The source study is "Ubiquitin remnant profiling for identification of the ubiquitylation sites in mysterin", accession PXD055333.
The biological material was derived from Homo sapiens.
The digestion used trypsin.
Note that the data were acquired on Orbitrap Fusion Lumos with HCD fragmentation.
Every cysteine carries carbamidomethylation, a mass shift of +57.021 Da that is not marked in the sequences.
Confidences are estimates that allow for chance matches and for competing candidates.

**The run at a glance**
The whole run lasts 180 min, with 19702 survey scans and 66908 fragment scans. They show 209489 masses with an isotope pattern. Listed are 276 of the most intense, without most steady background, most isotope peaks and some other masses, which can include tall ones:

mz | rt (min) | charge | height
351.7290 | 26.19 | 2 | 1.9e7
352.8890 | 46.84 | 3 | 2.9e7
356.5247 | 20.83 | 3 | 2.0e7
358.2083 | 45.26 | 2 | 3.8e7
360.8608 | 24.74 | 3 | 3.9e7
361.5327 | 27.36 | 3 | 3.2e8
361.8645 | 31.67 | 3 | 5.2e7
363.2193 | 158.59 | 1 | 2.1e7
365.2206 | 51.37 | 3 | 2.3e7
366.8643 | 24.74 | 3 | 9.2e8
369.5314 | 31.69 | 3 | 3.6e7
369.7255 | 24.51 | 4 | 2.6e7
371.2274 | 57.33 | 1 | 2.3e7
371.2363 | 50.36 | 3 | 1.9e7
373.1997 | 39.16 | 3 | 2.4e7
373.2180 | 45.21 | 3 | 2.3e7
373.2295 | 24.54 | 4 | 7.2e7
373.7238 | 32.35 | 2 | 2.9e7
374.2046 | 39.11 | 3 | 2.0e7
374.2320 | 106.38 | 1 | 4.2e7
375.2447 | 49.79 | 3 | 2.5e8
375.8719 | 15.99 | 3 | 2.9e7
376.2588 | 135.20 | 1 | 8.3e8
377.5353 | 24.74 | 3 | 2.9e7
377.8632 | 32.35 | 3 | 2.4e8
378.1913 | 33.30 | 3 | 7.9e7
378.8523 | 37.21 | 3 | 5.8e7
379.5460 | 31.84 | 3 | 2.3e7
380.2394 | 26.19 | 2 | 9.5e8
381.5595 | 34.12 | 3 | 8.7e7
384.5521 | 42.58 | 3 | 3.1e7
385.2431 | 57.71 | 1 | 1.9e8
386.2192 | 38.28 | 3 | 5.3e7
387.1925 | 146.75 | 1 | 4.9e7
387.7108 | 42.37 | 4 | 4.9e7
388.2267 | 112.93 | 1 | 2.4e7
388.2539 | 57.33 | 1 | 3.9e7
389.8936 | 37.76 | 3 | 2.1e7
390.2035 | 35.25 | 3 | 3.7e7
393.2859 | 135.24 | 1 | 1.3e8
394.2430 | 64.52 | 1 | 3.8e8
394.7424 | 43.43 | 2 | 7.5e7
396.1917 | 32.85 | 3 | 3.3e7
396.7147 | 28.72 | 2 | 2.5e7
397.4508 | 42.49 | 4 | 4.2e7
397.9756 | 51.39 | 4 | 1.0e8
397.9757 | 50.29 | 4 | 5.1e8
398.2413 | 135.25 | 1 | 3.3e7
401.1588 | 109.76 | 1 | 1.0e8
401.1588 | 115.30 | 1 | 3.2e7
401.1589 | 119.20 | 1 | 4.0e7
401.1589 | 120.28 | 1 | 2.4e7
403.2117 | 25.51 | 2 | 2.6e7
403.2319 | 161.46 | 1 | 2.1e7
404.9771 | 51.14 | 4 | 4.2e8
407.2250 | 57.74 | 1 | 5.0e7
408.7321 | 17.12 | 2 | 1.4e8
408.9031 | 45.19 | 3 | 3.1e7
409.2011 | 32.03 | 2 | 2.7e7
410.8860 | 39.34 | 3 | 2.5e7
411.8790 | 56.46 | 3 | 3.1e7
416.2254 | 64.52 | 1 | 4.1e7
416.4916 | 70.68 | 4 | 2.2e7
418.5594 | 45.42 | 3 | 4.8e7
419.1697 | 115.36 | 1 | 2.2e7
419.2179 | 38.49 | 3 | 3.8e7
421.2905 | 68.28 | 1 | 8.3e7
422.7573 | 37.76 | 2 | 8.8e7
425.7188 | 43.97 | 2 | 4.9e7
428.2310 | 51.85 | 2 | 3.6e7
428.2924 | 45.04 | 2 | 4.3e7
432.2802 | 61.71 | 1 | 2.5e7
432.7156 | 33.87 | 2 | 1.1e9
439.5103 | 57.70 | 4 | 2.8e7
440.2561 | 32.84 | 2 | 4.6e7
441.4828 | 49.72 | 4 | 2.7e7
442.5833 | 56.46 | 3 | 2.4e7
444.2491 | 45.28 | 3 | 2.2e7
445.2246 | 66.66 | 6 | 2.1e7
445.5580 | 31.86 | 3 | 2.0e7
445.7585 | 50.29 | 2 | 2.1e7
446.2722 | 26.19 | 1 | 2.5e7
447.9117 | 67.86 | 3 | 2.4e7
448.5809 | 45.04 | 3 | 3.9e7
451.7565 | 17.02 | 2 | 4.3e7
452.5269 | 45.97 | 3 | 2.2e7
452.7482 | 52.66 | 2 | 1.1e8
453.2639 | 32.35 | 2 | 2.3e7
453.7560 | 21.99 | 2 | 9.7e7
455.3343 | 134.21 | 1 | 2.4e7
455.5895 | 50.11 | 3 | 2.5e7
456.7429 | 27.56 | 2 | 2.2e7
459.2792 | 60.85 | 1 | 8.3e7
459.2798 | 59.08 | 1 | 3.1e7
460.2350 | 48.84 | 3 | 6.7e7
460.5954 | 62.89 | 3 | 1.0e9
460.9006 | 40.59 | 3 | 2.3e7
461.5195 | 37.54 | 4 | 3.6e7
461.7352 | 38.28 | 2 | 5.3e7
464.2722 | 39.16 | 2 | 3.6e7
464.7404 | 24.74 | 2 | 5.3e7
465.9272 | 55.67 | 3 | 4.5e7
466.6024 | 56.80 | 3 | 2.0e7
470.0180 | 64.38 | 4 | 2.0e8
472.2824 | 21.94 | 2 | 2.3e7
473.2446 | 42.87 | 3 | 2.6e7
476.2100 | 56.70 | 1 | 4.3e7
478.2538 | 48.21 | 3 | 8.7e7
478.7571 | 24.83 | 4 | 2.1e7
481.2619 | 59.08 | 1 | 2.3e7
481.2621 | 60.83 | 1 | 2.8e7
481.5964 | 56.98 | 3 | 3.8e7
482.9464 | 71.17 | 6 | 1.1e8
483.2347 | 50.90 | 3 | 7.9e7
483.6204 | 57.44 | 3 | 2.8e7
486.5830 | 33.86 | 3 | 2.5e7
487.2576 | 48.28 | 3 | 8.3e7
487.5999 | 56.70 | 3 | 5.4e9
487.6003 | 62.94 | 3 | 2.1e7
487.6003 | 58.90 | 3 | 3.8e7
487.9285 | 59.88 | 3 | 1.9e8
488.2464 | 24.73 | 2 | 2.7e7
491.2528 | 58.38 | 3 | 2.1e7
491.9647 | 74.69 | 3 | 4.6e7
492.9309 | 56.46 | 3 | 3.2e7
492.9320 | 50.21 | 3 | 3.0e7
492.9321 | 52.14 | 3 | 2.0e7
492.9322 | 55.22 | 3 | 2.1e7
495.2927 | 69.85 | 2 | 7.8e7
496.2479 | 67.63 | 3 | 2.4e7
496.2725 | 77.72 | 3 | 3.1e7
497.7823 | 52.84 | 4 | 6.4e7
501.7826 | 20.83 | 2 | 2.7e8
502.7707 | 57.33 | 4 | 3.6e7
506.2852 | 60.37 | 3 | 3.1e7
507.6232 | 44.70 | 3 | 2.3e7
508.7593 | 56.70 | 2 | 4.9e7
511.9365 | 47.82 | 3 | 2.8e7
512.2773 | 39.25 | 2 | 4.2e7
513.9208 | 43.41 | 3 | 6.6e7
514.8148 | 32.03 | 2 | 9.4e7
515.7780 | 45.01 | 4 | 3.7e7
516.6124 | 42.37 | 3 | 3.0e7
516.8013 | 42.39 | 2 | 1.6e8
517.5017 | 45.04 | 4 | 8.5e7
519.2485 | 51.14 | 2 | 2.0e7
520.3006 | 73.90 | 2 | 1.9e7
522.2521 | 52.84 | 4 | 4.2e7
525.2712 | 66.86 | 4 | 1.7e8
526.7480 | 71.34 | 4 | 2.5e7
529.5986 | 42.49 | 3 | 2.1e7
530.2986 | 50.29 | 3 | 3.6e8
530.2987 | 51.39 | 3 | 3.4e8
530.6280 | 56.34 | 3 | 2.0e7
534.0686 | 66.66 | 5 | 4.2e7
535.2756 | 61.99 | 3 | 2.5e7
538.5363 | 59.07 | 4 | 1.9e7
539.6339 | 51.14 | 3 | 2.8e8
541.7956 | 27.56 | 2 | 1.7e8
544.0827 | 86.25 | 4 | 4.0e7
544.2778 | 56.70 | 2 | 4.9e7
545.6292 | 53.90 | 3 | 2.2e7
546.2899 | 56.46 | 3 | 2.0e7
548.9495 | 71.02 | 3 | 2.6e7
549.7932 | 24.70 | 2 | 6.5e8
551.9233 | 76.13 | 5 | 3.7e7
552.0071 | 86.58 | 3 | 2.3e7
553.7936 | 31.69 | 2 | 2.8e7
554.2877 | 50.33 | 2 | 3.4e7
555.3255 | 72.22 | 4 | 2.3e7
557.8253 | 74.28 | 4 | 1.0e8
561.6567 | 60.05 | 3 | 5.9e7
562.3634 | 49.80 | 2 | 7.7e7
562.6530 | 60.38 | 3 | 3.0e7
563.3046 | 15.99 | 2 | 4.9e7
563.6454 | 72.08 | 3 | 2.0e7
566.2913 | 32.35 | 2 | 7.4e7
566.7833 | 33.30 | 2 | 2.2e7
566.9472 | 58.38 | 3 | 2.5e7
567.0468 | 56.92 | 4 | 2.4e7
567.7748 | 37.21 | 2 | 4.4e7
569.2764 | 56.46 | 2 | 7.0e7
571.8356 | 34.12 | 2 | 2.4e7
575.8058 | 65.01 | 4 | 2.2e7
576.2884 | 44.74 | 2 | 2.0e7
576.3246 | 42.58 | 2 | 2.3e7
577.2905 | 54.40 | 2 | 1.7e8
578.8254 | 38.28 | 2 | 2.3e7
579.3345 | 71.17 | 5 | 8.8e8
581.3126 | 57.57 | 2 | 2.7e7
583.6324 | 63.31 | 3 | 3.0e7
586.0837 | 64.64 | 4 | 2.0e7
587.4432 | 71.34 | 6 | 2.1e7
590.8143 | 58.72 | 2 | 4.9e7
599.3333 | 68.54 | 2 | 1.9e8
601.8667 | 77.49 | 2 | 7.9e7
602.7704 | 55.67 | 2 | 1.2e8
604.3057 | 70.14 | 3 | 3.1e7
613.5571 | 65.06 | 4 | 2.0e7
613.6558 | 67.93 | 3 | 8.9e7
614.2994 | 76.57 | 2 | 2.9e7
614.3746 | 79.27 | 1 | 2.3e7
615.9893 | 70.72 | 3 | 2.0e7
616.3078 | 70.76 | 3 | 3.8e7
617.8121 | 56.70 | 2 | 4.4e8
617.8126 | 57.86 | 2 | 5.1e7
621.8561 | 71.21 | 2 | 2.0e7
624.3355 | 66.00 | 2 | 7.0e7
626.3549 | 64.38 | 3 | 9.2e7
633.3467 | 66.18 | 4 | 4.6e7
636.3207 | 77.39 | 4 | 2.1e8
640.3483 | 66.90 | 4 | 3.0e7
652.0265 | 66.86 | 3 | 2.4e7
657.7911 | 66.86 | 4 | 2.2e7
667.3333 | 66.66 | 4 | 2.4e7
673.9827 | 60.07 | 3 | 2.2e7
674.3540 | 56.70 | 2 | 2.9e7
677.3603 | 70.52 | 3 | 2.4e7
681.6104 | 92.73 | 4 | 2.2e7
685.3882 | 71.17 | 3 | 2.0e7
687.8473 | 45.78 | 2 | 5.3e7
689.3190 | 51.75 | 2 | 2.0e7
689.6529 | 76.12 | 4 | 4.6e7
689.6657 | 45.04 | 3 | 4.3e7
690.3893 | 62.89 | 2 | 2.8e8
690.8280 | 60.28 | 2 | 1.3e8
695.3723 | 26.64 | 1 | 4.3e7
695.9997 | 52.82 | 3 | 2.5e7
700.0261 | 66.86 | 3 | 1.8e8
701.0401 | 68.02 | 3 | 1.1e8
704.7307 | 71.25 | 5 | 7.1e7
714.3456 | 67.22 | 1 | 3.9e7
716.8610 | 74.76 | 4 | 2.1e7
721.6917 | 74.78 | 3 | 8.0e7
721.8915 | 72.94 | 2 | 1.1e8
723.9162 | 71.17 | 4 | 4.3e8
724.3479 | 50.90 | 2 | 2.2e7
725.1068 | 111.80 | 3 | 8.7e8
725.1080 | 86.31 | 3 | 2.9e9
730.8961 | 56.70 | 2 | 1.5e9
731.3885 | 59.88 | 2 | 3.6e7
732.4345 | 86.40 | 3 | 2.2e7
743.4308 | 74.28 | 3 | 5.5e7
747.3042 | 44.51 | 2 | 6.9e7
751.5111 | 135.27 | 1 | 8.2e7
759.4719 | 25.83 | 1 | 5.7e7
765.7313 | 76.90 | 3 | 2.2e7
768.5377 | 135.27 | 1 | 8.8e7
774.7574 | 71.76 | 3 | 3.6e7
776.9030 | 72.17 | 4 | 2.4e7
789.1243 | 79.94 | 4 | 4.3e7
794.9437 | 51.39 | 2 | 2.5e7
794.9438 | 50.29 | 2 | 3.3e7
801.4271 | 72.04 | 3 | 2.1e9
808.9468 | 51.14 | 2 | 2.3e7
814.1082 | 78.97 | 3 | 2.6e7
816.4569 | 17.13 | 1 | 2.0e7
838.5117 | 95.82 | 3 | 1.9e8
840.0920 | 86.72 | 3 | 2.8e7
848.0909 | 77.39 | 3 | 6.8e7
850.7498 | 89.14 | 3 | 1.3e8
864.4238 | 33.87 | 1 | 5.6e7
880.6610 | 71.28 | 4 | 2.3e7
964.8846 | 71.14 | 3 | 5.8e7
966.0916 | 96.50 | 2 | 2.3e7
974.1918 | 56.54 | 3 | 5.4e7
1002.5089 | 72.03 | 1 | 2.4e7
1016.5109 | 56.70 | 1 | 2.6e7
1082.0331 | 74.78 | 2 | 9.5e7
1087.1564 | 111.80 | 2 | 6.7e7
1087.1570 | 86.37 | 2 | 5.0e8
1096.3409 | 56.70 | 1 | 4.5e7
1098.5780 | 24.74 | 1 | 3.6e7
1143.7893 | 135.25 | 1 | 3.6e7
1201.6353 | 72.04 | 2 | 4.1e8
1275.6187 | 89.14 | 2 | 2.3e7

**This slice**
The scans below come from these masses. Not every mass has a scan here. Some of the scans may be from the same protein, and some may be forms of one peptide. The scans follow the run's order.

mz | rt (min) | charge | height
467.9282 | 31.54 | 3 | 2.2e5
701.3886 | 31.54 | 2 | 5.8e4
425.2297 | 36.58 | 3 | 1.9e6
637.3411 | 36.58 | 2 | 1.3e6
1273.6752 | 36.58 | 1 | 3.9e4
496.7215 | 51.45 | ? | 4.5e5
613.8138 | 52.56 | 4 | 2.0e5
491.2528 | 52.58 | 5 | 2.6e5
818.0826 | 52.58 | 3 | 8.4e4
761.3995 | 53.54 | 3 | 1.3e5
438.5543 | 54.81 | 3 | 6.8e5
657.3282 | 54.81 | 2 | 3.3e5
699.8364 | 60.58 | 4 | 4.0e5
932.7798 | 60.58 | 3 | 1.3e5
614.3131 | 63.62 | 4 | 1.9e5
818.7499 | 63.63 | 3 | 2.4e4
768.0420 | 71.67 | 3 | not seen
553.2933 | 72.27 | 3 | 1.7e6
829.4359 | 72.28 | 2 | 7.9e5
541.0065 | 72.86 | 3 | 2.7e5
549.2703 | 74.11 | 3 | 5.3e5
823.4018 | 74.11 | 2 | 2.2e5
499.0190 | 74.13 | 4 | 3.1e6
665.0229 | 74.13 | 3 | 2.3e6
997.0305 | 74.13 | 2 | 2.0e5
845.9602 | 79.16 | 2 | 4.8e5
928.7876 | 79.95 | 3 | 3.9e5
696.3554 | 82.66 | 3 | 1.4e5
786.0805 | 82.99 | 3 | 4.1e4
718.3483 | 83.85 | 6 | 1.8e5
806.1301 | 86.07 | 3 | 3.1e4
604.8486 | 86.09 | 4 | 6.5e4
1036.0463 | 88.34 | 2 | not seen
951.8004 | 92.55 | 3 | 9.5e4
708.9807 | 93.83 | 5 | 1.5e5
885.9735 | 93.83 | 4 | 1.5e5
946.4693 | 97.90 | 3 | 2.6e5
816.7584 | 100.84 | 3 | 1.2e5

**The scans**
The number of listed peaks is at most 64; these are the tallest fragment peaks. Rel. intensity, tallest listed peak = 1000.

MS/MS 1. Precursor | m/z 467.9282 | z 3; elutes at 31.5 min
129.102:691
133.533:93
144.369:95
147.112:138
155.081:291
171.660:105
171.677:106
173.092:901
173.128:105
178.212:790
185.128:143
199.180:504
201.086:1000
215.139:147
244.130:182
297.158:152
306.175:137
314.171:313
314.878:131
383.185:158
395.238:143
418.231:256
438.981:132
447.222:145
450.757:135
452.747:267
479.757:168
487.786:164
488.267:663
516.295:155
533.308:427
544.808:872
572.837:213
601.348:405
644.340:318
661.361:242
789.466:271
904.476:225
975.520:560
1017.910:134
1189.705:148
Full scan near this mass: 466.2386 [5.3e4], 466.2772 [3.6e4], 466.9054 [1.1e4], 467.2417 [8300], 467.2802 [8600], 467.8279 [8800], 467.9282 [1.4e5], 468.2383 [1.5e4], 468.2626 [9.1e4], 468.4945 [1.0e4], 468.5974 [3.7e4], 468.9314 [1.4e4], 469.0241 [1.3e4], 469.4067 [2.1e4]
Peptide: AEIIADKQSGK[+114.0429]K, probability 0.95
Peak assignments:
  129.102 y1-H2O
  147.112 y1
  173.092 a2
  185.128 IA internal
  201.086 b2
  244.130 DK internal
  314.171 b3
  395.238 y6++
  452.747 y7++
  479.757 y8-NH3++
  488.267 y8++
  533.308 y4
  544.808 y9++
  601.348 y10++
  644.340 y5-NH3
  661.361 y5
  789.466 y6
  904.476 y7
  975.520 y8

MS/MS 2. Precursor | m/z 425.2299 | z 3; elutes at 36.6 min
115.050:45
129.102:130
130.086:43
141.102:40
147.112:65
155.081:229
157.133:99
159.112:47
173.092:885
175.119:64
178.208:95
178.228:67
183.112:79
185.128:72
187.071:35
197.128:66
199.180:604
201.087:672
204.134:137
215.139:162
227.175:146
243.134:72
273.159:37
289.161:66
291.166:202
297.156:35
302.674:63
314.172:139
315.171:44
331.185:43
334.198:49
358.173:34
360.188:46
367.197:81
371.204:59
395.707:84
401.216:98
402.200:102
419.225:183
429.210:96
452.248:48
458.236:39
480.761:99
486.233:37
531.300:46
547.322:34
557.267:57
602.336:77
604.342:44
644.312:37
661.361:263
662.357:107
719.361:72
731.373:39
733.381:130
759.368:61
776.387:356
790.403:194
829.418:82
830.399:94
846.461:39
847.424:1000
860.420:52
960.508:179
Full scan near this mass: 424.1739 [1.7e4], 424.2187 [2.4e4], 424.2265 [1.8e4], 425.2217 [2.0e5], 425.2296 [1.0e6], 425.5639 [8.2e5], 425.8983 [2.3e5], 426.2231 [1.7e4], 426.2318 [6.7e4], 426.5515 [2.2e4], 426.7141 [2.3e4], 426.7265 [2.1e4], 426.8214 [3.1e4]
Relative to scan 1, the neutral mass is about 128.09 Da lighter. The peaks in common include that scan's b2, b3 and y1. Shifted by that mass, divided by the ion's charge: that scan's y6 to 661.361 (y5 here), y6++ to 331.185 (y5++ here), y7 to 776.387 (y6 here), y8 to 847.424 (y7 here), y9++ to 480.761 (y8++ here).
Peptide: AEIIADK[+114.0429]QSGK, probability 0.99
Peak assignments:
  129.102 y1-H2O
  130.086 y1-NH3
  147.112 y1
  157.133 IA-CO internal
  173.092 a2
  185.128 IA internal
  187.071 AD internal
  199.180 II-CO internal
  201.087 b2
  204.134 y2
  215.139 EI-CO internal
  227.175 II internal
  243.134 EI internal
  273.159 y3-H2O
  291.166 y3
  314.172 b3
  331.185 y5++
  358.173 DK[+114.0429] internal
  371.204 K[+114.0429]Q internal
  401.216 y4-H2O
  402.200 y4-NH3
  419.225 y4
  429.210 ADK[+114.0429] internal
  458.236 K[+114.0429]QS internal
  480.761 y8++
  486.233 DK[+114.0429]Q internal
  557.267 ADK[+114.0429]Q internal
  661.361 y5
  759.368 y6-NH3
  776.387 y6
  829.418 y7-H2O
  830.399 y7-NH3
  847.424 y7
  960.508 y8

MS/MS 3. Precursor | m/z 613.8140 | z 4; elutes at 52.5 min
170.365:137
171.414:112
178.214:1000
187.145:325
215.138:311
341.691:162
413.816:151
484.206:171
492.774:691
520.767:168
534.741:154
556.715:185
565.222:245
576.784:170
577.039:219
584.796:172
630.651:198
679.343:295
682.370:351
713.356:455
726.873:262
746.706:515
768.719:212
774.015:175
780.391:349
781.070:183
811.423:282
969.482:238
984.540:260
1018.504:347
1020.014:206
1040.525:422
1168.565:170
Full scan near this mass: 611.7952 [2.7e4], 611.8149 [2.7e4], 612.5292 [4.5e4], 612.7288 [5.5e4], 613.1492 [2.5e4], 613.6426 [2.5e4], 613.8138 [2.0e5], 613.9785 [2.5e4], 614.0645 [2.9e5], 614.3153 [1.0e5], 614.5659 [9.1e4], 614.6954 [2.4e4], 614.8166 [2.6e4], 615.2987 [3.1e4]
Peptide: ITTTFGEHLNAVQASAEHQK[+114.0429]R, probability 0.90
Peak assignments:
  187.145 a2
  215.138 b2
  341.691 y4++
  520.767 y8++
  584.796 y9++
  679.343 b19+++
  682.370 y4
  726.873 y12++
  746.706 y19+++
  780.391 y20+++
  811.423 y5
  969.482 y7
  1018.504 b19++
  1040.525 y8
  1168.565 y9

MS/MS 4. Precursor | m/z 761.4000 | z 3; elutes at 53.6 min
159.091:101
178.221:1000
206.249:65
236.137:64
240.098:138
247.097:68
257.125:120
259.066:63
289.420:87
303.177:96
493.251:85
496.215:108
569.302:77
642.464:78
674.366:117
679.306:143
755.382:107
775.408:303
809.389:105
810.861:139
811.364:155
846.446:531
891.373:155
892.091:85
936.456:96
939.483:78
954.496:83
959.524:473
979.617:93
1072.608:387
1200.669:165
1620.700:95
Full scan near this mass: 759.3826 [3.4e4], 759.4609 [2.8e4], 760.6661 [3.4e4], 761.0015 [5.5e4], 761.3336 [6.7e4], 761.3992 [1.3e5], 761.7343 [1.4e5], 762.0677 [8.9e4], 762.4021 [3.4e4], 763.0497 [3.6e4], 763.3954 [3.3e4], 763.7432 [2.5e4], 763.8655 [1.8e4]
Peptide: QQQQIEAQQQLLATK[+114.0429]EQR, probability 0.99
Peak assignments:
  240.098 b2-NH3
  257.125 b2
  303.177 y2
  496.215 b4-NH3
  674.366 y4
  755.382 b6
  775.408 y5
  809.389 b7-NH3
  846.446 y6
  936.456 b8-H2O
  959.524 y7
  1072.608 y8
  1200.669 y9

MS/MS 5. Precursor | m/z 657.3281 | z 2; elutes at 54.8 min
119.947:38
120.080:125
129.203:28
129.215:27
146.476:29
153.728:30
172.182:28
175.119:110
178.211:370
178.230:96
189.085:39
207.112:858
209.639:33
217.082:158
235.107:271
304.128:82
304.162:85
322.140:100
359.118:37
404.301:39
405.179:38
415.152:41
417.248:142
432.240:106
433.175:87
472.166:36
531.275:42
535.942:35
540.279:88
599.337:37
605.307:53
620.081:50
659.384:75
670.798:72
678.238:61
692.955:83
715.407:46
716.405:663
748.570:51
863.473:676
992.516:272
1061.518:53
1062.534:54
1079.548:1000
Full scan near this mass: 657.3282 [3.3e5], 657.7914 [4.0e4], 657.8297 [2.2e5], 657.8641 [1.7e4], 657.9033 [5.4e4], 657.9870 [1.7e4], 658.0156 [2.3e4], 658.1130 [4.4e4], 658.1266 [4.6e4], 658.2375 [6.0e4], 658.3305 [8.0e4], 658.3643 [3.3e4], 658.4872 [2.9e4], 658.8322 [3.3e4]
Peptide: SFSEFGK[+114.0429]LER, probability 0.99
Peak assignments:
  120.080 F immonium
  175.119 y1
  189.085 SE-CO internal
  207.112 a2
  217.082 SE internal
  235.107 b2
  304.128 b3-H2O
  304.162 y2
  322.140 b3
  417.248 y3
  432.240 y6++
  433.175 b4-H2O
  531.275 y8-H2O++
  540.279 y8++
  659.384 y4
  716.405 y5
  863.473 y6
  992.516 y7
  1079.548 y8

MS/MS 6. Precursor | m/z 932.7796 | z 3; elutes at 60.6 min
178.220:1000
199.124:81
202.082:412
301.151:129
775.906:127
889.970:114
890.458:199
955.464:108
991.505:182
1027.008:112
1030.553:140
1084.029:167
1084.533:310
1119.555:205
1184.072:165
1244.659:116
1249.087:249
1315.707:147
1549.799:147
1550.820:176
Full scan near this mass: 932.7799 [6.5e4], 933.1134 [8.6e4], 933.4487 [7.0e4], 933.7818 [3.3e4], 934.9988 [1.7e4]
Peptide: SNVEEADAAMAASPHAVDGNTVELK[+114.0429]R, probability 0.90
Peak assignments:
  202.082 b2
  301.151 b3
  889.970 y16++
  955.464 y17++
  1030.553 y8
  1084.029 y20++
  1084.533 y20++ isotope
  1119.555 y21++
  1184.072 y22++
  1244.659 y10
  1315.707 y11
  1549.799 y13

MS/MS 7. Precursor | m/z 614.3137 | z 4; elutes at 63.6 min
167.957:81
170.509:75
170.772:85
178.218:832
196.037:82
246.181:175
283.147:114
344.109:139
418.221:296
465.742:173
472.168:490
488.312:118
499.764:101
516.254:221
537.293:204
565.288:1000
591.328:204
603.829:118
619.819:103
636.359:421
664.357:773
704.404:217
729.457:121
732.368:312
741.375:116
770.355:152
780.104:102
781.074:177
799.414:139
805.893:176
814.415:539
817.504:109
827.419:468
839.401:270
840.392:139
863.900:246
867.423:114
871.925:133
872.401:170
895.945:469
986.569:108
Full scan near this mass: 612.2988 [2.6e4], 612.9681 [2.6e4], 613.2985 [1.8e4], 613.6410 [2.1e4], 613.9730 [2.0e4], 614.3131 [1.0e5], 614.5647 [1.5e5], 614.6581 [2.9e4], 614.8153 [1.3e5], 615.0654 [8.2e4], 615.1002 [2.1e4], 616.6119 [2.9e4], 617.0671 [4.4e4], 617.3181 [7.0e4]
Peptide: RGFGFVYFQNHDAADK[+114.0429]AAVVK, probability 0.90; else RGFGFVYFQNHDAADKAAVVK[+114.0429], probability 0.05
Peak assignments, assuming the first:
  246.181 y2
  283.147 b5++
  418.221 b4
  537.293 a5
  565.288 b5
  619.819 y11++
  636.359 a6
  664.357 b6
  729.457 y6
  732.368 y13-NH3++
  770.355 b13++
  805.893 b14++
  814.415 y14++
  827.419 b7
  895.945 y15++
  986.569 y9

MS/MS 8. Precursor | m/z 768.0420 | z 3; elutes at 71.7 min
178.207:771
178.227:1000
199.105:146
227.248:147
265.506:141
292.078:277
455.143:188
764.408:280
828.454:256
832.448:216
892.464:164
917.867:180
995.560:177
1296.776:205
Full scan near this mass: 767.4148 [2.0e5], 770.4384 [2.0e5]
Peptide: MCYAIIQAESK[+114.0429]QAGQSVFR with an M+1 precursor, probability 0.60
Peak assignments:
  292.078 b2
  455.143 b3
  764.408 y7
  892.464 y8

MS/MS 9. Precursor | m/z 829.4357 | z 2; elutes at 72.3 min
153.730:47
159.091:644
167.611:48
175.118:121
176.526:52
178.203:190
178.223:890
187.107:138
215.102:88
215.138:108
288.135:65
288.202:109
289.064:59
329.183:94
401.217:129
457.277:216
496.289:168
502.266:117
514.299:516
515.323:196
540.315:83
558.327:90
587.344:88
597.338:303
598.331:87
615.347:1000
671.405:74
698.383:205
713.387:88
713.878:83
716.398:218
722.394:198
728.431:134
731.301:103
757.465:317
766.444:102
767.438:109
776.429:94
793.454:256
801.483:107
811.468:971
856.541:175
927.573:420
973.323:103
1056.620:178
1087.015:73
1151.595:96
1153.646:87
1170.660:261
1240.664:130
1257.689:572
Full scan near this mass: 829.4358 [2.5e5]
Peptide: DVWSNEAVK[+114.0429]NIIR, probability 0.99
Peak assignments:
  159.091 W immonium
  175.118 y1
  187.107 a2
  215.102 b2
  288.202 y2
  515.323 y4
  713.387 y11-H2O++
  713.878 y11-NH3++
  722.394 y11++
  731.301 b6
  757.465 y5
  856.541 y6
  927.573 y7
  1056.620 y8
  1153.646 y9-NH3
  1170.660 y9
  1240.664 y10-NH3
  1257.689 y10

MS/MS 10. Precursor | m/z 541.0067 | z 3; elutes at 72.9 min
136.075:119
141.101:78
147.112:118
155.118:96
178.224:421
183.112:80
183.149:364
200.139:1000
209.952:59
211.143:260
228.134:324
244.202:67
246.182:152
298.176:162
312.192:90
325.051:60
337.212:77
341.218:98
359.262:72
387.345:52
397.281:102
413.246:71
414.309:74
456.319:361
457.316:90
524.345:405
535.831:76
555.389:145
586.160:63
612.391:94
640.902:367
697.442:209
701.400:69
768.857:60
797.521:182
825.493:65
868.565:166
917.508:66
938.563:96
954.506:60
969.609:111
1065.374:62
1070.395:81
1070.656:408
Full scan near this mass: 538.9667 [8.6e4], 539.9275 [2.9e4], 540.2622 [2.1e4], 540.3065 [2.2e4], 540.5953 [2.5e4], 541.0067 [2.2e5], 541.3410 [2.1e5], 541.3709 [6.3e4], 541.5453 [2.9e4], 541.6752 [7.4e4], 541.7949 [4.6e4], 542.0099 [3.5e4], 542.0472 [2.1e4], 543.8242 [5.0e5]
Peptide: NILPITTAK[+114.0429]VPIVK, probability 0.99
Peak assignments:
  147.112 y1
  183.149 LP-CO internal
  200.139 a2
  211.143 LP internal
  228.134 b2
  246.182 y2
  312.192 PIT internal
  341.218 b3
  359.262 y3
  456.319 y4
  535.831 y9++
  555.389 y5
  640.902 y11++
  697.442 y12++
  797.521 y6
  868.565 y7
  969.609 y8
  1070.656 y9

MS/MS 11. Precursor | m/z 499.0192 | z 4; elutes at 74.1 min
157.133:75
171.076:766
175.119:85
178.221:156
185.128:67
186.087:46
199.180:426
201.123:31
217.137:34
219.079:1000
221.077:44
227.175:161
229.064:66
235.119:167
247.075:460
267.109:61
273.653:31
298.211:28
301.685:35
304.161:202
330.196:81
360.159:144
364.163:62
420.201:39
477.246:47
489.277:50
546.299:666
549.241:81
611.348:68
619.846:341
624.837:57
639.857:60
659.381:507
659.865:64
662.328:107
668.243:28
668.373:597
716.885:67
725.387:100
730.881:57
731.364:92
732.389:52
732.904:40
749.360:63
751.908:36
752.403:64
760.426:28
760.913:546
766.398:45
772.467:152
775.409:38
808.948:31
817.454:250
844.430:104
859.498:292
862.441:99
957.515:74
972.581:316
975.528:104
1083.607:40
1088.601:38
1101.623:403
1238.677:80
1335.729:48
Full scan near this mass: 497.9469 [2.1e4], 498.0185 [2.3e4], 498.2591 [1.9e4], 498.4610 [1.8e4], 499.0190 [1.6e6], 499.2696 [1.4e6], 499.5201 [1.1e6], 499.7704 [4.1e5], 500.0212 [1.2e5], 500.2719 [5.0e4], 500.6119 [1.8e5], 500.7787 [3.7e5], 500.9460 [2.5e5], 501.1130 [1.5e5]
Peptide: DMLLANPHELSLLK[+114.0429]ER, probability 0.99
Peak assignments:
  157.133 LA-CO internal
  175.119 y1
  185.128 LA internal
  186.087 AN internal
  199.180 LL-CO internal
  201.123 LS internal
  219.079 a2
  227.175 LL internal
  229.064 b2-H2O
  235.119 PH internal
  247.075 b2
  267.109 HE internal
  273.653 y3++
  298.211 LLA internal
  304.161 y2
  330.196 y4++
  360.159 b3
  364.163 PHE internal
  420.201 ANPH internal
  477.246 PHEL internal
  546.299 y3
  619.846 y9++
  659.381 y4
  659.865 y10-NH3++
  668.373 y10++
  716.885 y11-NH3++
  725.387 y11++
  751.908 y12-H2O++
  752.403 y12-NH3++
  760.913 y12++
  772.467 y5
  808.948 y13-NH3++
  817.454 y13++
  859.498 y6
  972.581 y7
  1083.607 y8-H2O
  1101.623 y8
  1238.677 y9
  1335.729 y10

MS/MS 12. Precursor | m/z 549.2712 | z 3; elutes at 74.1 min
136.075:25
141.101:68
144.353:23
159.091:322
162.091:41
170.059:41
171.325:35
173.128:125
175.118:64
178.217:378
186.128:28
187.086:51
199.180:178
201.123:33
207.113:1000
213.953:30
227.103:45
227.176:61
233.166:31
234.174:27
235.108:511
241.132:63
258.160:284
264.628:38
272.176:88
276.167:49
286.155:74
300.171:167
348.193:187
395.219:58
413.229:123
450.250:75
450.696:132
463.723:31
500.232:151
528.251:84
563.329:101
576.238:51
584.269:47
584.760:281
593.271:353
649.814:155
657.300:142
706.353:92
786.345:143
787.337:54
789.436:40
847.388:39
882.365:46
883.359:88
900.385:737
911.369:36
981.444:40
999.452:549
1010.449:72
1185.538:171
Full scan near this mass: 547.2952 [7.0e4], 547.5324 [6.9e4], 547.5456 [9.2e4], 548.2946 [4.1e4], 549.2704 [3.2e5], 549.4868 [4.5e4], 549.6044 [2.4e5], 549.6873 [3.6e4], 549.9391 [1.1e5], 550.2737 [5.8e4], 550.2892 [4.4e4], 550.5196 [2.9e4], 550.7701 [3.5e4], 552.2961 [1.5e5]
Peptide: SFLIWVNEEDHTR, probability 0.99
Peak assignments:
  159.091 W immonium
  175.118 y1
  199.180 LI-CO internal
  227.176 LI internal
  235.108 b2
  258.160 y2-H2O
  264.628 y4++
  272.176 IW-CO internal
  276.167 y2
  286.155 WV internal
  300.171 IW internal
  348.193 b3
  395.219 y3-H2O
  413.229 y3
  450.696 y7++
  500.232 y8++
  528.251 y4
  584.269 y9-H2O++
  584.760 y9-NH3++
  593.271 y9++
  649.814 y10++
  657.300 y5
  706.353 y11++
  786.345 y6
  882.365 y7-H2O
  883.359 y7-NH3
  900.385 y7
  981.444 y8-H2O
  999.452 y8
  1185.538 y9

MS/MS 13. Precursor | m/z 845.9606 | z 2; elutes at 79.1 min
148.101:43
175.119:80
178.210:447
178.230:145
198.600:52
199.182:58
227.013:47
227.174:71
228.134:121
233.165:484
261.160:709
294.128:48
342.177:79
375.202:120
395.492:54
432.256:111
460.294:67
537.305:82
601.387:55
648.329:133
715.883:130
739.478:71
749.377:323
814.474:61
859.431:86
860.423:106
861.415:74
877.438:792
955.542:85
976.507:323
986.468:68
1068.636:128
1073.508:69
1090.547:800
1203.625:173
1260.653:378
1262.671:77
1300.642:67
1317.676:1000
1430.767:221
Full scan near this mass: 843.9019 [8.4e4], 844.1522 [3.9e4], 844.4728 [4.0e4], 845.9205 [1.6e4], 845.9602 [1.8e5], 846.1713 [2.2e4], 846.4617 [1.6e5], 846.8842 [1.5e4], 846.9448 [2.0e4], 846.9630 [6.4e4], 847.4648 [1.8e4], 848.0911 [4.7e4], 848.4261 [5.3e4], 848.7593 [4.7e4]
Peptide: LFIGGLNVQTSESGLR, probability 0.99
Peak assignments:
  175.119 y1
  228.134 LN internal
  233.165 a2
  261.160 b2
  342.177 NVQ internal
  375.202 FIGG internal
  432.256 y4
  648.329 y6
  715.883 y14++
  749.377 y7
  814.474 b8
  859.431 y8-H2O
  877.438 y8
  976.507 y9
  1090.547 y10
  1203.625 y11
  1260.653 y12
  1300.642 y13-NH3
  1317.676 y13
  1430.767 y14

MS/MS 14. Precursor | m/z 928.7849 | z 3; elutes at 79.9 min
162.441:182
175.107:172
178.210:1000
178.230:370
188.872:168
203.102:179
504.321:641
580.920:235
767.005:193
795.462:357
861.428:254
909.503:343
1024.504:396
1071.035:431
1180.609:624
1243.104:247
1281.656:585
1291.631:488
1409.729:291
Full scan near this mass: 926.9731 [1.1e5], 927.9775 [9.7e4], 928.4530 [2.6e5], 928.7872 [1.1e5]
Peptide: TTPTGWTLDQ[+0.9840]CIQTGVDNPGHPFIK, probability 0.75
Peak assignments:
  175.107 a2
  203.102 b2
  504.321 y4
  795.462 y7
  861.428 y23+++
  909.503 y8
  1024.504 y9
  1071.035 y19++
  1180.609 y11
  1243.104 y22++
  1281.656 y12
  1291.631 y23++
  1409.729 y13

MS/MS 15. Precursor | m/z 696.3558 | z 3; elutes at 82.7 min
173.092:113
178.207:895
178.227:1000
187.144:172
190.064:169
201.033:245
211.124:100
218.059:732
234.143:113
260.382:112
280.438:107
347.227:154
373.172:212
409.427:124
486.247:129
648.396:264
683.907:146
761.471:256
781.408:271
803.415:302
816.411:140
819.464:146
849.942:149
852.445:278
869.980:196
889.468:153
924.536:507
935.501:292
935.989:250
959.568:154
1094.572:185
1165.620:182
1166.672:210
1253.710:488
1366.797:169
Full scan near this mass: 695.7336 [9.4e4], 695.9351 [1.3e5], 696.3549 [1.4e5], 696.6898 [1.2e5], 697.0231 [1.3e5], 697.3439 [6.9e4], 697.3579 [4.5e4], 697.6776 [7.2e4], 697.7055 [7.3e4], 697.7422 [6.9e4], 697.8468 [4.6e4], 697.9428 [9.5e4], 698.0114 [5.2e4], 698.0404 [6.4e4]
Peptide: GCMTAAEISK[+114.0429]YLTLSSIK, probability 0.99
Peak assignments:
  173.092 TA internal
  190.064 a2
  218.059 b2
  347.227 y3
  373.172 TAAE internal
  648.396 y6
  683.907 y11++
  761.471 y7
  819.464 y14++
  869.980 y15++
  924.536 y8
  935.501 y16++
  1166.672 y9
  1253.710 y10
  1366.797 y11

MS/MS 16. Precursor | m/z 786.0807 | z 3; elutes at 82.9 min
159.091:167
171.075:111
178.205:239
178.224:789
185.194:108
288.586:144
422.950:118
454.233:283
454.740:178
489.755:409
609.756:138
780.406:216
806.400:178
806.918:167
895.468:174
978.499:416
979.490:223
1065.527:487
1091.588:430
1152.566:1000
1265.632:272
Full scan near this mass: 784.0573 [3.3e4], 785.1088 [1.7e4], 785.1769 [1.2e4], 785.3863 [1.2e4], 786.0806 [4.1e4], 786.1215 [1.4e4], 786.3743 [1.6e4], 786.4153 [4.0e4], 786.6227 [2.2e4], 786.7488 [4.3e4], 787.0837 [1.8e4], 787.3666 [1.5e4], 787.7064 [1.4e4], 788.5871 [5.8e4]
Peptide: ERNPPLAEALLSGDLEK[+114.0429]FSR, probability 0.90
Peak assignments:
  454.233 b8++
  489.755 b9++
  780.406 y5
  978.499 b9
  1065.527 y8
  1091.588 b10
  1152.566 y9
  1265.632 y10

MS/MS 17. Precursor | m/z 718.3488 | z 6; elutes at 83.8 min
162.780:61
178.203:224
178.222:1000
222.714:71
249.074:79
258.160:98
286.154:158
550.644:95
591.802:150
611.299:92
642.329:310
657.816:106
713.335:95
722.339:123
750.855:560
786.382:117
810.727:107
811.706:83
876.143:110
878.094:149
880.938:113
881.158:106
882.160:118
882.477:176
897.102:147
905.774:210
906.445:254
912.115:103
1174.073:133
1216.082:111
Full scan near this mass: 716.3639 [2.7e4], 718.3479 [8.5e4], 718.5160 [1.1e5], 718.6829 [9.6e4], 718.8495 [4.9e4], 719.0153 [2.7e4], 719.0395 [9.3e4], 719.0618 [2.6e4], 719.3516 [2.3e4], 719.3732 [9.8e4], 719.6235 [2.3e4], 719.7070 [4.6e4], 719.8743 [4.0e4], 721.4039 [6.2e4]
Peptide: VWGSIK[+114.0429]GLTEGLHGFHVHEFGDNTAGCTSAGPHFNPLSR with an M+1 precursor, probability 0.60
Peak assignments:
  258.160 a2
  286.154 b2
  591.802 y11++
  642.329 y12++
  713.335 y13-H2O++
  722.339 y13++
  750.855 y14++
  786.382 y15++
  878.094 b23+++

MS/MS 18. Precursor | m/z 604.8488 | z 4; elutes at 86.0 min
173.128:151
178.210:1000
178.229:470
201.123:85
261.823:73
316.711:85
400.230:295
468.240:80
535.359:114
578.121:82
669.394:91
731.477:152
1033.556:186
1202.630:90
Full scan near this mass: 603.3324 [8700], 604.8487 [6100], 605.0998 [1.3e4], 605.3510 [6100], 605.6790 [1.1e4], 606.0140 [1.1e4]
Peptide: KPPVIPVLQEIFDGK[+114.0429]QIPQR, probability 0.90
Peak assignments:
  316.711 b6++
  400.230 y3
  535.359 b5
  731.477 b7
  1202.630 y9

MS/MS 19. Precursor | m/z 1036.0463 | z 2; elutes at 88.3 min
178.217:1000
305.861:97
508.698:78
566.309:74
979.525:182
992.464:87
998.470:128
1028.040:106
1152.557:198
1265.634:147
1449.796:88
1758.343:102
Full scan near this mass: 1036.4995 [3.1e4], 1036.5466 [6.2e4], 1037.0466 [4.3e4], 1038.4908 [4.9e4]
Peptide: NPPLAEALLSGDLEK[+114.0429]FSR, probability 0.60
Peak assignments:
  1152.557 y9
  1265.634 y10
  1449.796 y12

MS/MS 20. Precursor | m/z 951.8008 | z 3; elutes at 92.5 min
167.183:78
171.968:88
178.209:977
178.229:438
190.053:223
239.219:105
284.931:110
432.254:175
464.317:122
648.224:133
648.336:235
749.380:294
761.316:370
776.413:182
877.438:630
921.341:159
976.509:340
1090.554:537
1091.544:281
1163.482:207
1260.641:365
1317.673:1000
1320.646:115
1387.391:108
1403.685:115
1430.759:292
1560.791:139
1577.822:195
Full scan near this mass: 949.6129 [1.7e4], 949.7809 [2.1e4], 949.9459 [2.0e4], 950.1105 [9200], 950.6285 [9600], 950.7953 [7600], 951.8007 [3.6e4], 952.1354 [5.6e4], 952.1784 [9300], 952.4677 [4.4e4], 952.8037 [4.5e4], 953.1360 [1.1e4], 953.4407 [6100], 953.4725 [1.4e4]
Against scan 13, the neutral mass is about 1162.47 Da heavier. The peaks in common include that scan's y6, y7, y8, y9, y10, y12, y13 and y14.
Peptide: [+42.0106]-M[+15.9949]ENSQLCK[+114.0429]LFIGGLNVQTSESGLR, probability 0.99
Peak assignments:
  190.053 b1
  432.254 y4
  648.224 b5
  648.336 y6
  749.380 y7
  761.316 b6
  877.438 y8
  921.341 b7
  976.509 y9
  1090.554 y10
  1163.482 b8
  1260.641 y12
  1317.673 y13
  1430.759 y14
  1560.791 y15-NH3
  1577.822 y15

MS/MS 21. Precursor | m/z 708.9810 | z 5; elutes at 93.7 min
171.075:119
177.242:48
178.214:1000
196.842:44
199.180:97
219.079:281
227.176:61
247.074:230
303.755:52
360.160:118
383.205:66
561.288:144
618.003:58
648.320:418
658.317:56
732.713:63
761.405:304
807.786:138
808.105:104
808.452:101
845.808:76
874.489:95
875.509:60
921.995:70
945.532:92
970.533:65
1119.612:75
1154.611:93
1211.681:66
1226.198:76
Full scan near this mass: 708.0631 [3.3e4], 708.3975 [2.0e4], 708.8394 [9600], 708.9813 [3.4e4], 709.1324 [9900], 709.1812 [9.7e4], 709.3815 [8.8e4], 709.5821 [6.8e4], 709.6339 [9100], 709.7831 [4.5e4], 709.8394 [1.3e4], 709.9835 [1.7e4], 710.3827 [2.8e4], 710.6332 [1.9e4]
Peptide: DMLLANPHELSLLK[+114.0429]ERNPPLAEALLSGDLEK, probability 0.90
Peak assignments:
  199.180 LL-CO internal
  219.079 a2
  227.176 LL internal
  247.074 b2
  360.160 b3
  561.288 y5
  618.003 y17+++
  648.320 y6
  658.317 b6
  761.405 y7
  874.489 y8
  945.532 y9

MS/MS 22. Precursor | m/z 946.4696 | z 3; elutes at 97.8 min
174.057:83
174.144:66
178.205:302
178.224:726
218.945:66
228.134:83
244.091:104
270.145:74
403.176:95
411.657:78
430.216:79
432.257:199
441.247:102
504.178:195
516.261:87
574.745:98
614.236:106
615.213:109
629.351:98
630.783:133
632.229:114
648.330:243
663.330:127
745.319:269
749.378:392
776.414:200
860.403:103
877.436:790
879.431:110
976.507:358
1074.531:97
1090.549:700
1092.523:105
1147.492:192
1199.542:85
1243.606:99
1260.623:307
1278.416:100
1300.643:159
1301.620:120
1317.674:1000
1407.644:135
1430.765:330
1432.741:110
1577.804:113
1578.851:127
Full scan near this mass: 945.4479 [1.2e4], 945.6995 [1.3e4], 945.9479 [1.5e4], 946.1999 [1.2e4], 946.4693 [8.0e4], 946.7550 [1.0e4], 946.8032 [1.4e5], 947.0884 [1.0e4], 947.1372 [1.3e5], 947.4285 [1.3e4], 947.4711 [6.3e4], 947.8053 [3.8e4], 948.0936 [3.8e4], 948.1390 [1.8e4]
Relative to scan 20, the neutral mass is about 15.99 Da lighter. Recurring here: that scan's y6, y7, y8, y9, y10, y13, y14 and y15. Moved by the same mass: that scan's b1 to 174.057, b5 to 632.229, b6 to 745.319, b8 to 1147.492.
Peptide: [+42.0106]-MENSQLCK[+114.0429]LFIGGLNVQTSESGLR, probability 0.99
Peak assignments:
  174.057 b1
  228.134 LN internal
  244.091 EN internal
  403.176 CK[+114.0429] internal
  430.216 y8-H2O++
  432.257 y4
  504.178 b4
  516.261 LCK[+114.0429] internal
  615.213 b5-NH3
  630.783 b9++
  632.229 b5
  648.330 y6
  663.330 CK[+114.0429]LF internal
  745.319 b6
  749.378 y7
  860.403 y8-NH3
  877.436 y8
  976.507 y9
  1090.549 y10
  1147.492 b8
  1300.643 y13-NH3
  1317.674 y13
  1407.644 b10
  1430.765 y14
  1577.804 y15

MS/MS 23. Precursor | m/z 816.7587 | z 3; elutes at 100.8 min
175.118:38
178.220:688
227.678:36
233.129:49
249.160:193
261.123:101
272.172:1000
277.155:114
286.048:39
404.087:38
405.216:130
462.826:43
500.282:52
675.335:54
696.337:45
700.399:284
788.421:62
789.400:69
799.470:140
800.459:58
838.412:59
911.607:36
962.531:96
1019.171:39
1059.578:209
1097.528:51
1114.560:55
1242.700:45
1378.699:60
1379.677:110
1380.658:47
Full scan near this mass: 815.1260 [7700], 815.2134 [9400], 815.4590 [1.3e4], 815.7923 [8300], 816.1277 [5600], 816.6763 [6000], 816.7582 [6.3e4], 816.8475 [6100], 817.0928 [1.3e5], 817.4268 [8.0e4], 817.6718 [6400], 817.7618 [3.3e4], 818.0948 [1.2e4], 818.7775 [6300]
Peptide: YIQFYK[+114.0429]LGDFPYVSILDPR, probability 0.99
Peak assignments:
  175.118 y1
  233.129 PY-CO internal
  249.160 a2
  261.123 PY internal
  272.172 y2
  277.155 b2
  405.216 b3
  500.282 y4
  700.399 y6
  799.470 y7
  962.531 y8
  1059.578 y9
  1378.699 y12

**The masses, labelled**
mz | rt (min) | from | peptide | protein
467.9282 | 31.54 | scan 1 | AEIIADKQSGK[+114.0429]K | HNRNPA0
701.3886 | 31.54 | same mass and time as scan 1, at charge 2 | AEIIADKQSGK[+114.0429]K | HNRNPA0
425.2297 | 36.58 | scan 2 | AEIIADK[+114.0429]QSGK | HNRNPA0
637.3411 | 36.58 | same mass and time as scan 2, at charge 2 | AEIIADK[+114.0429]QSGK | HNRNPA0
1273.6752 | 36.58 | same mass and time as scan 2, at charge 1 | AEIIADK[+114.0429]QSGK | HNRNPA0
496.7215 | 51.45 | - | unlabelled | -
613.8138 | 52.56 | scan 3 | ITTTFGEHLNAVQASAEHQK[+114.0429]R | NDC1
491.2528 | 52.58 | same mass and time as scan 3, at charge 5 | ITTTFGEHLNAVQASAEHQK[+114.0429]R | NDC1
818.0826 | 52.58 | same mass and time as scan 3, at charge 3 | ITTTFGEHLNAVQASAEHQK[+114.0429]R | NDC1
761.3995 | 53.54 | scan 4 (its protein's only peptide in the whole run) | QQQQIEAQQQLLATK[+114.0429]EQR | TP53BP2 (rests on one peptide)
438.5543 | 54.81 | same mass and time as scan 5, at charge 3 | SFSEFGK[+114.0429]LER | HNRNPR
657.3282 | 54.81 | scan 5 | SFSEFGK[+114.0429]LER | HNRNPR
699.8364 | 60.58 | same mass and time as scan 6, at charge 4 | SNVEEADAAMAASPHAVDGNTVELK[+114.0429]R | HNRNPA0
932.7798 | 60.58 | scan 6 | SNVEEADAAMAASPHAVDGNTVELK[+114.0429]R | HNRNPA0
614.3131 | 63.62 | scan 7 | RGFGFVYFQNHDAADK[+114.0429]AAVVK (site uncertain) | HNRNPA0
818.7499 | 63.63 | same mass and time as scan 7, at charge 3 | RGFGFVYFQNHDAADK[+114.0429]AAVVK (site uncertain) | HNRNPA0
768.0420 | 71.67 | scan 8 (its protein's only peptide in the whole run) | MCYAIIQAESK[+114.0429]QAGQSVFR with an M+1 precursor (uncertain) | MIF4GD, if the peptide is right (rests on one peptide)
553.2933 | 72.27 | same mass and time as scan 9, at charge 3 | DVWSNEAVK[+114.0429]NIIR | UBXN7
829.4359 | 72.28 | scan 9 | DVWSNEAVK[+114.0429]NIIR | UBXN7
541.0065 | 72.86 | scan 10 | NILPITTAK[+114.0429]VPIVK | TUT4 (or a close relative)
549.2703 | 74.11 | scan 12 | SFLIWVNEEDHTR | CKMT1A
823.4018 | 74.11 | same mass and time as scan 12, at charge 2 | SFLIWVNEEDHTR | CKMT1A
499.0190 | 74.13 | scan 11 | DMLLANPHELSLLK[+114.0429]ER | DDI2
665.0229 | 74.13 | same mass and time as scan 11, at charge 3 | DMLLANPHELSLLK[+114.0429]ER | DDI2
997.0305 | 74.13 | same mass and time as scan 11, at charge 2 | DMLLANPHELSLLK[+114.0429]ER | DDI2
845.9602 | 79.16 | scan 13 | LFIGGLNVQTSESGLR | HNRNPA0
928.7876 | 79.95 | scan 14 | TTPTGWTLDQ[+0.9840]CIQTGVDNPGHPFIK (uncertain) | CKMT1A, if the peptide is right
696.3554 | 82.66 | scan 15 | GCMTAAEISK[+114.0429]YLTLSSIK | ARL5B
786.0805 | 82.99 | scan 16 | ERNPPLAEALLSGDLEK[+114.0429]FSR | DDI2
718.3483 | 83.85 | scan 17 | VWGSIK[+114.0429]GLTEGLHGFHVHEFGDNTAGCTSAGPHFNPLSR with an M+1 precursor (uncertain) | SOD1, if the peptide is right
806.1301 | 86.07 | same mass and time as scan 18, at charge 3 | KPPVIPVLQEIFDGK[+114.0429]QIPQR | TUT4
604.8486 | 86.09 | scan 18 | KPPVIPVLQEIFDGK[+114.0429]QIPQR | TUT4
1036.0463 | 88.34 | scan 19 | NPPLAEALLSGDLEK[+114.0429]FSR (uncertain) | DDI2, if the peptide is right
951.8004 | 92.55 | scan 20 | [+42.0106]-M[+15.9949]ENSQLCK[+114.0429]LFIGGLNVQTSESGLR | HNRNPA0
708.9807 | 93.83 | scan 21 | DMLLANPHELSLLK[+114.0429]ERNPPLAEALLSGDLEK | DDI2
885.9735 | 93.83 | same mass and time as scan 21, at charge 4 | DMLLANPHELSLLK[+114.0429]ERNPPLAEALLSGDLEK | DDI2
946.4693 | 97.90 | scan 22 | [+42.0106]-MENSQLCK[+114.0429]LFIGGLNVQTSESGLR | HNRNPA0
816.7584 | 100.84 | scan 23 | YIQFYK[+114.0429]LGDFPYVSILDPR | UBXN7

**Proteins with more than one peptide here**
- Scans 1, 2, 6, 7, 13, 20 and 22: 6 peptides of Heterogeneous nuclear ribonucleoprotein A0 (HNRNPA0, Q13151). These scans cover residues 1-24, 56-81 and 127-159 of its 305 residues.
- Scans 9 and 23: 2 peptides of UBX domain-containing protein 7 (UBXN7, O94888). These scans cover residues 186-198 and 216-234 of its 489 residues.
- Scans 10 and 18: 2 peptides of Terminal uridylyltransferase 4 (TUT4, Q5TAX3). These scans cover residues 1046-1059 and 1136-1155 of its 1644 residues. 1 of the peptides could also come from a close relative.
- Scans 11, 16 and 21: 3 peptides of Protein DDI1 homolog 2 (DDI2, Q5TDH0). These scans cover residues 140-173 of its 399 residues. Scan 19 may belong here too.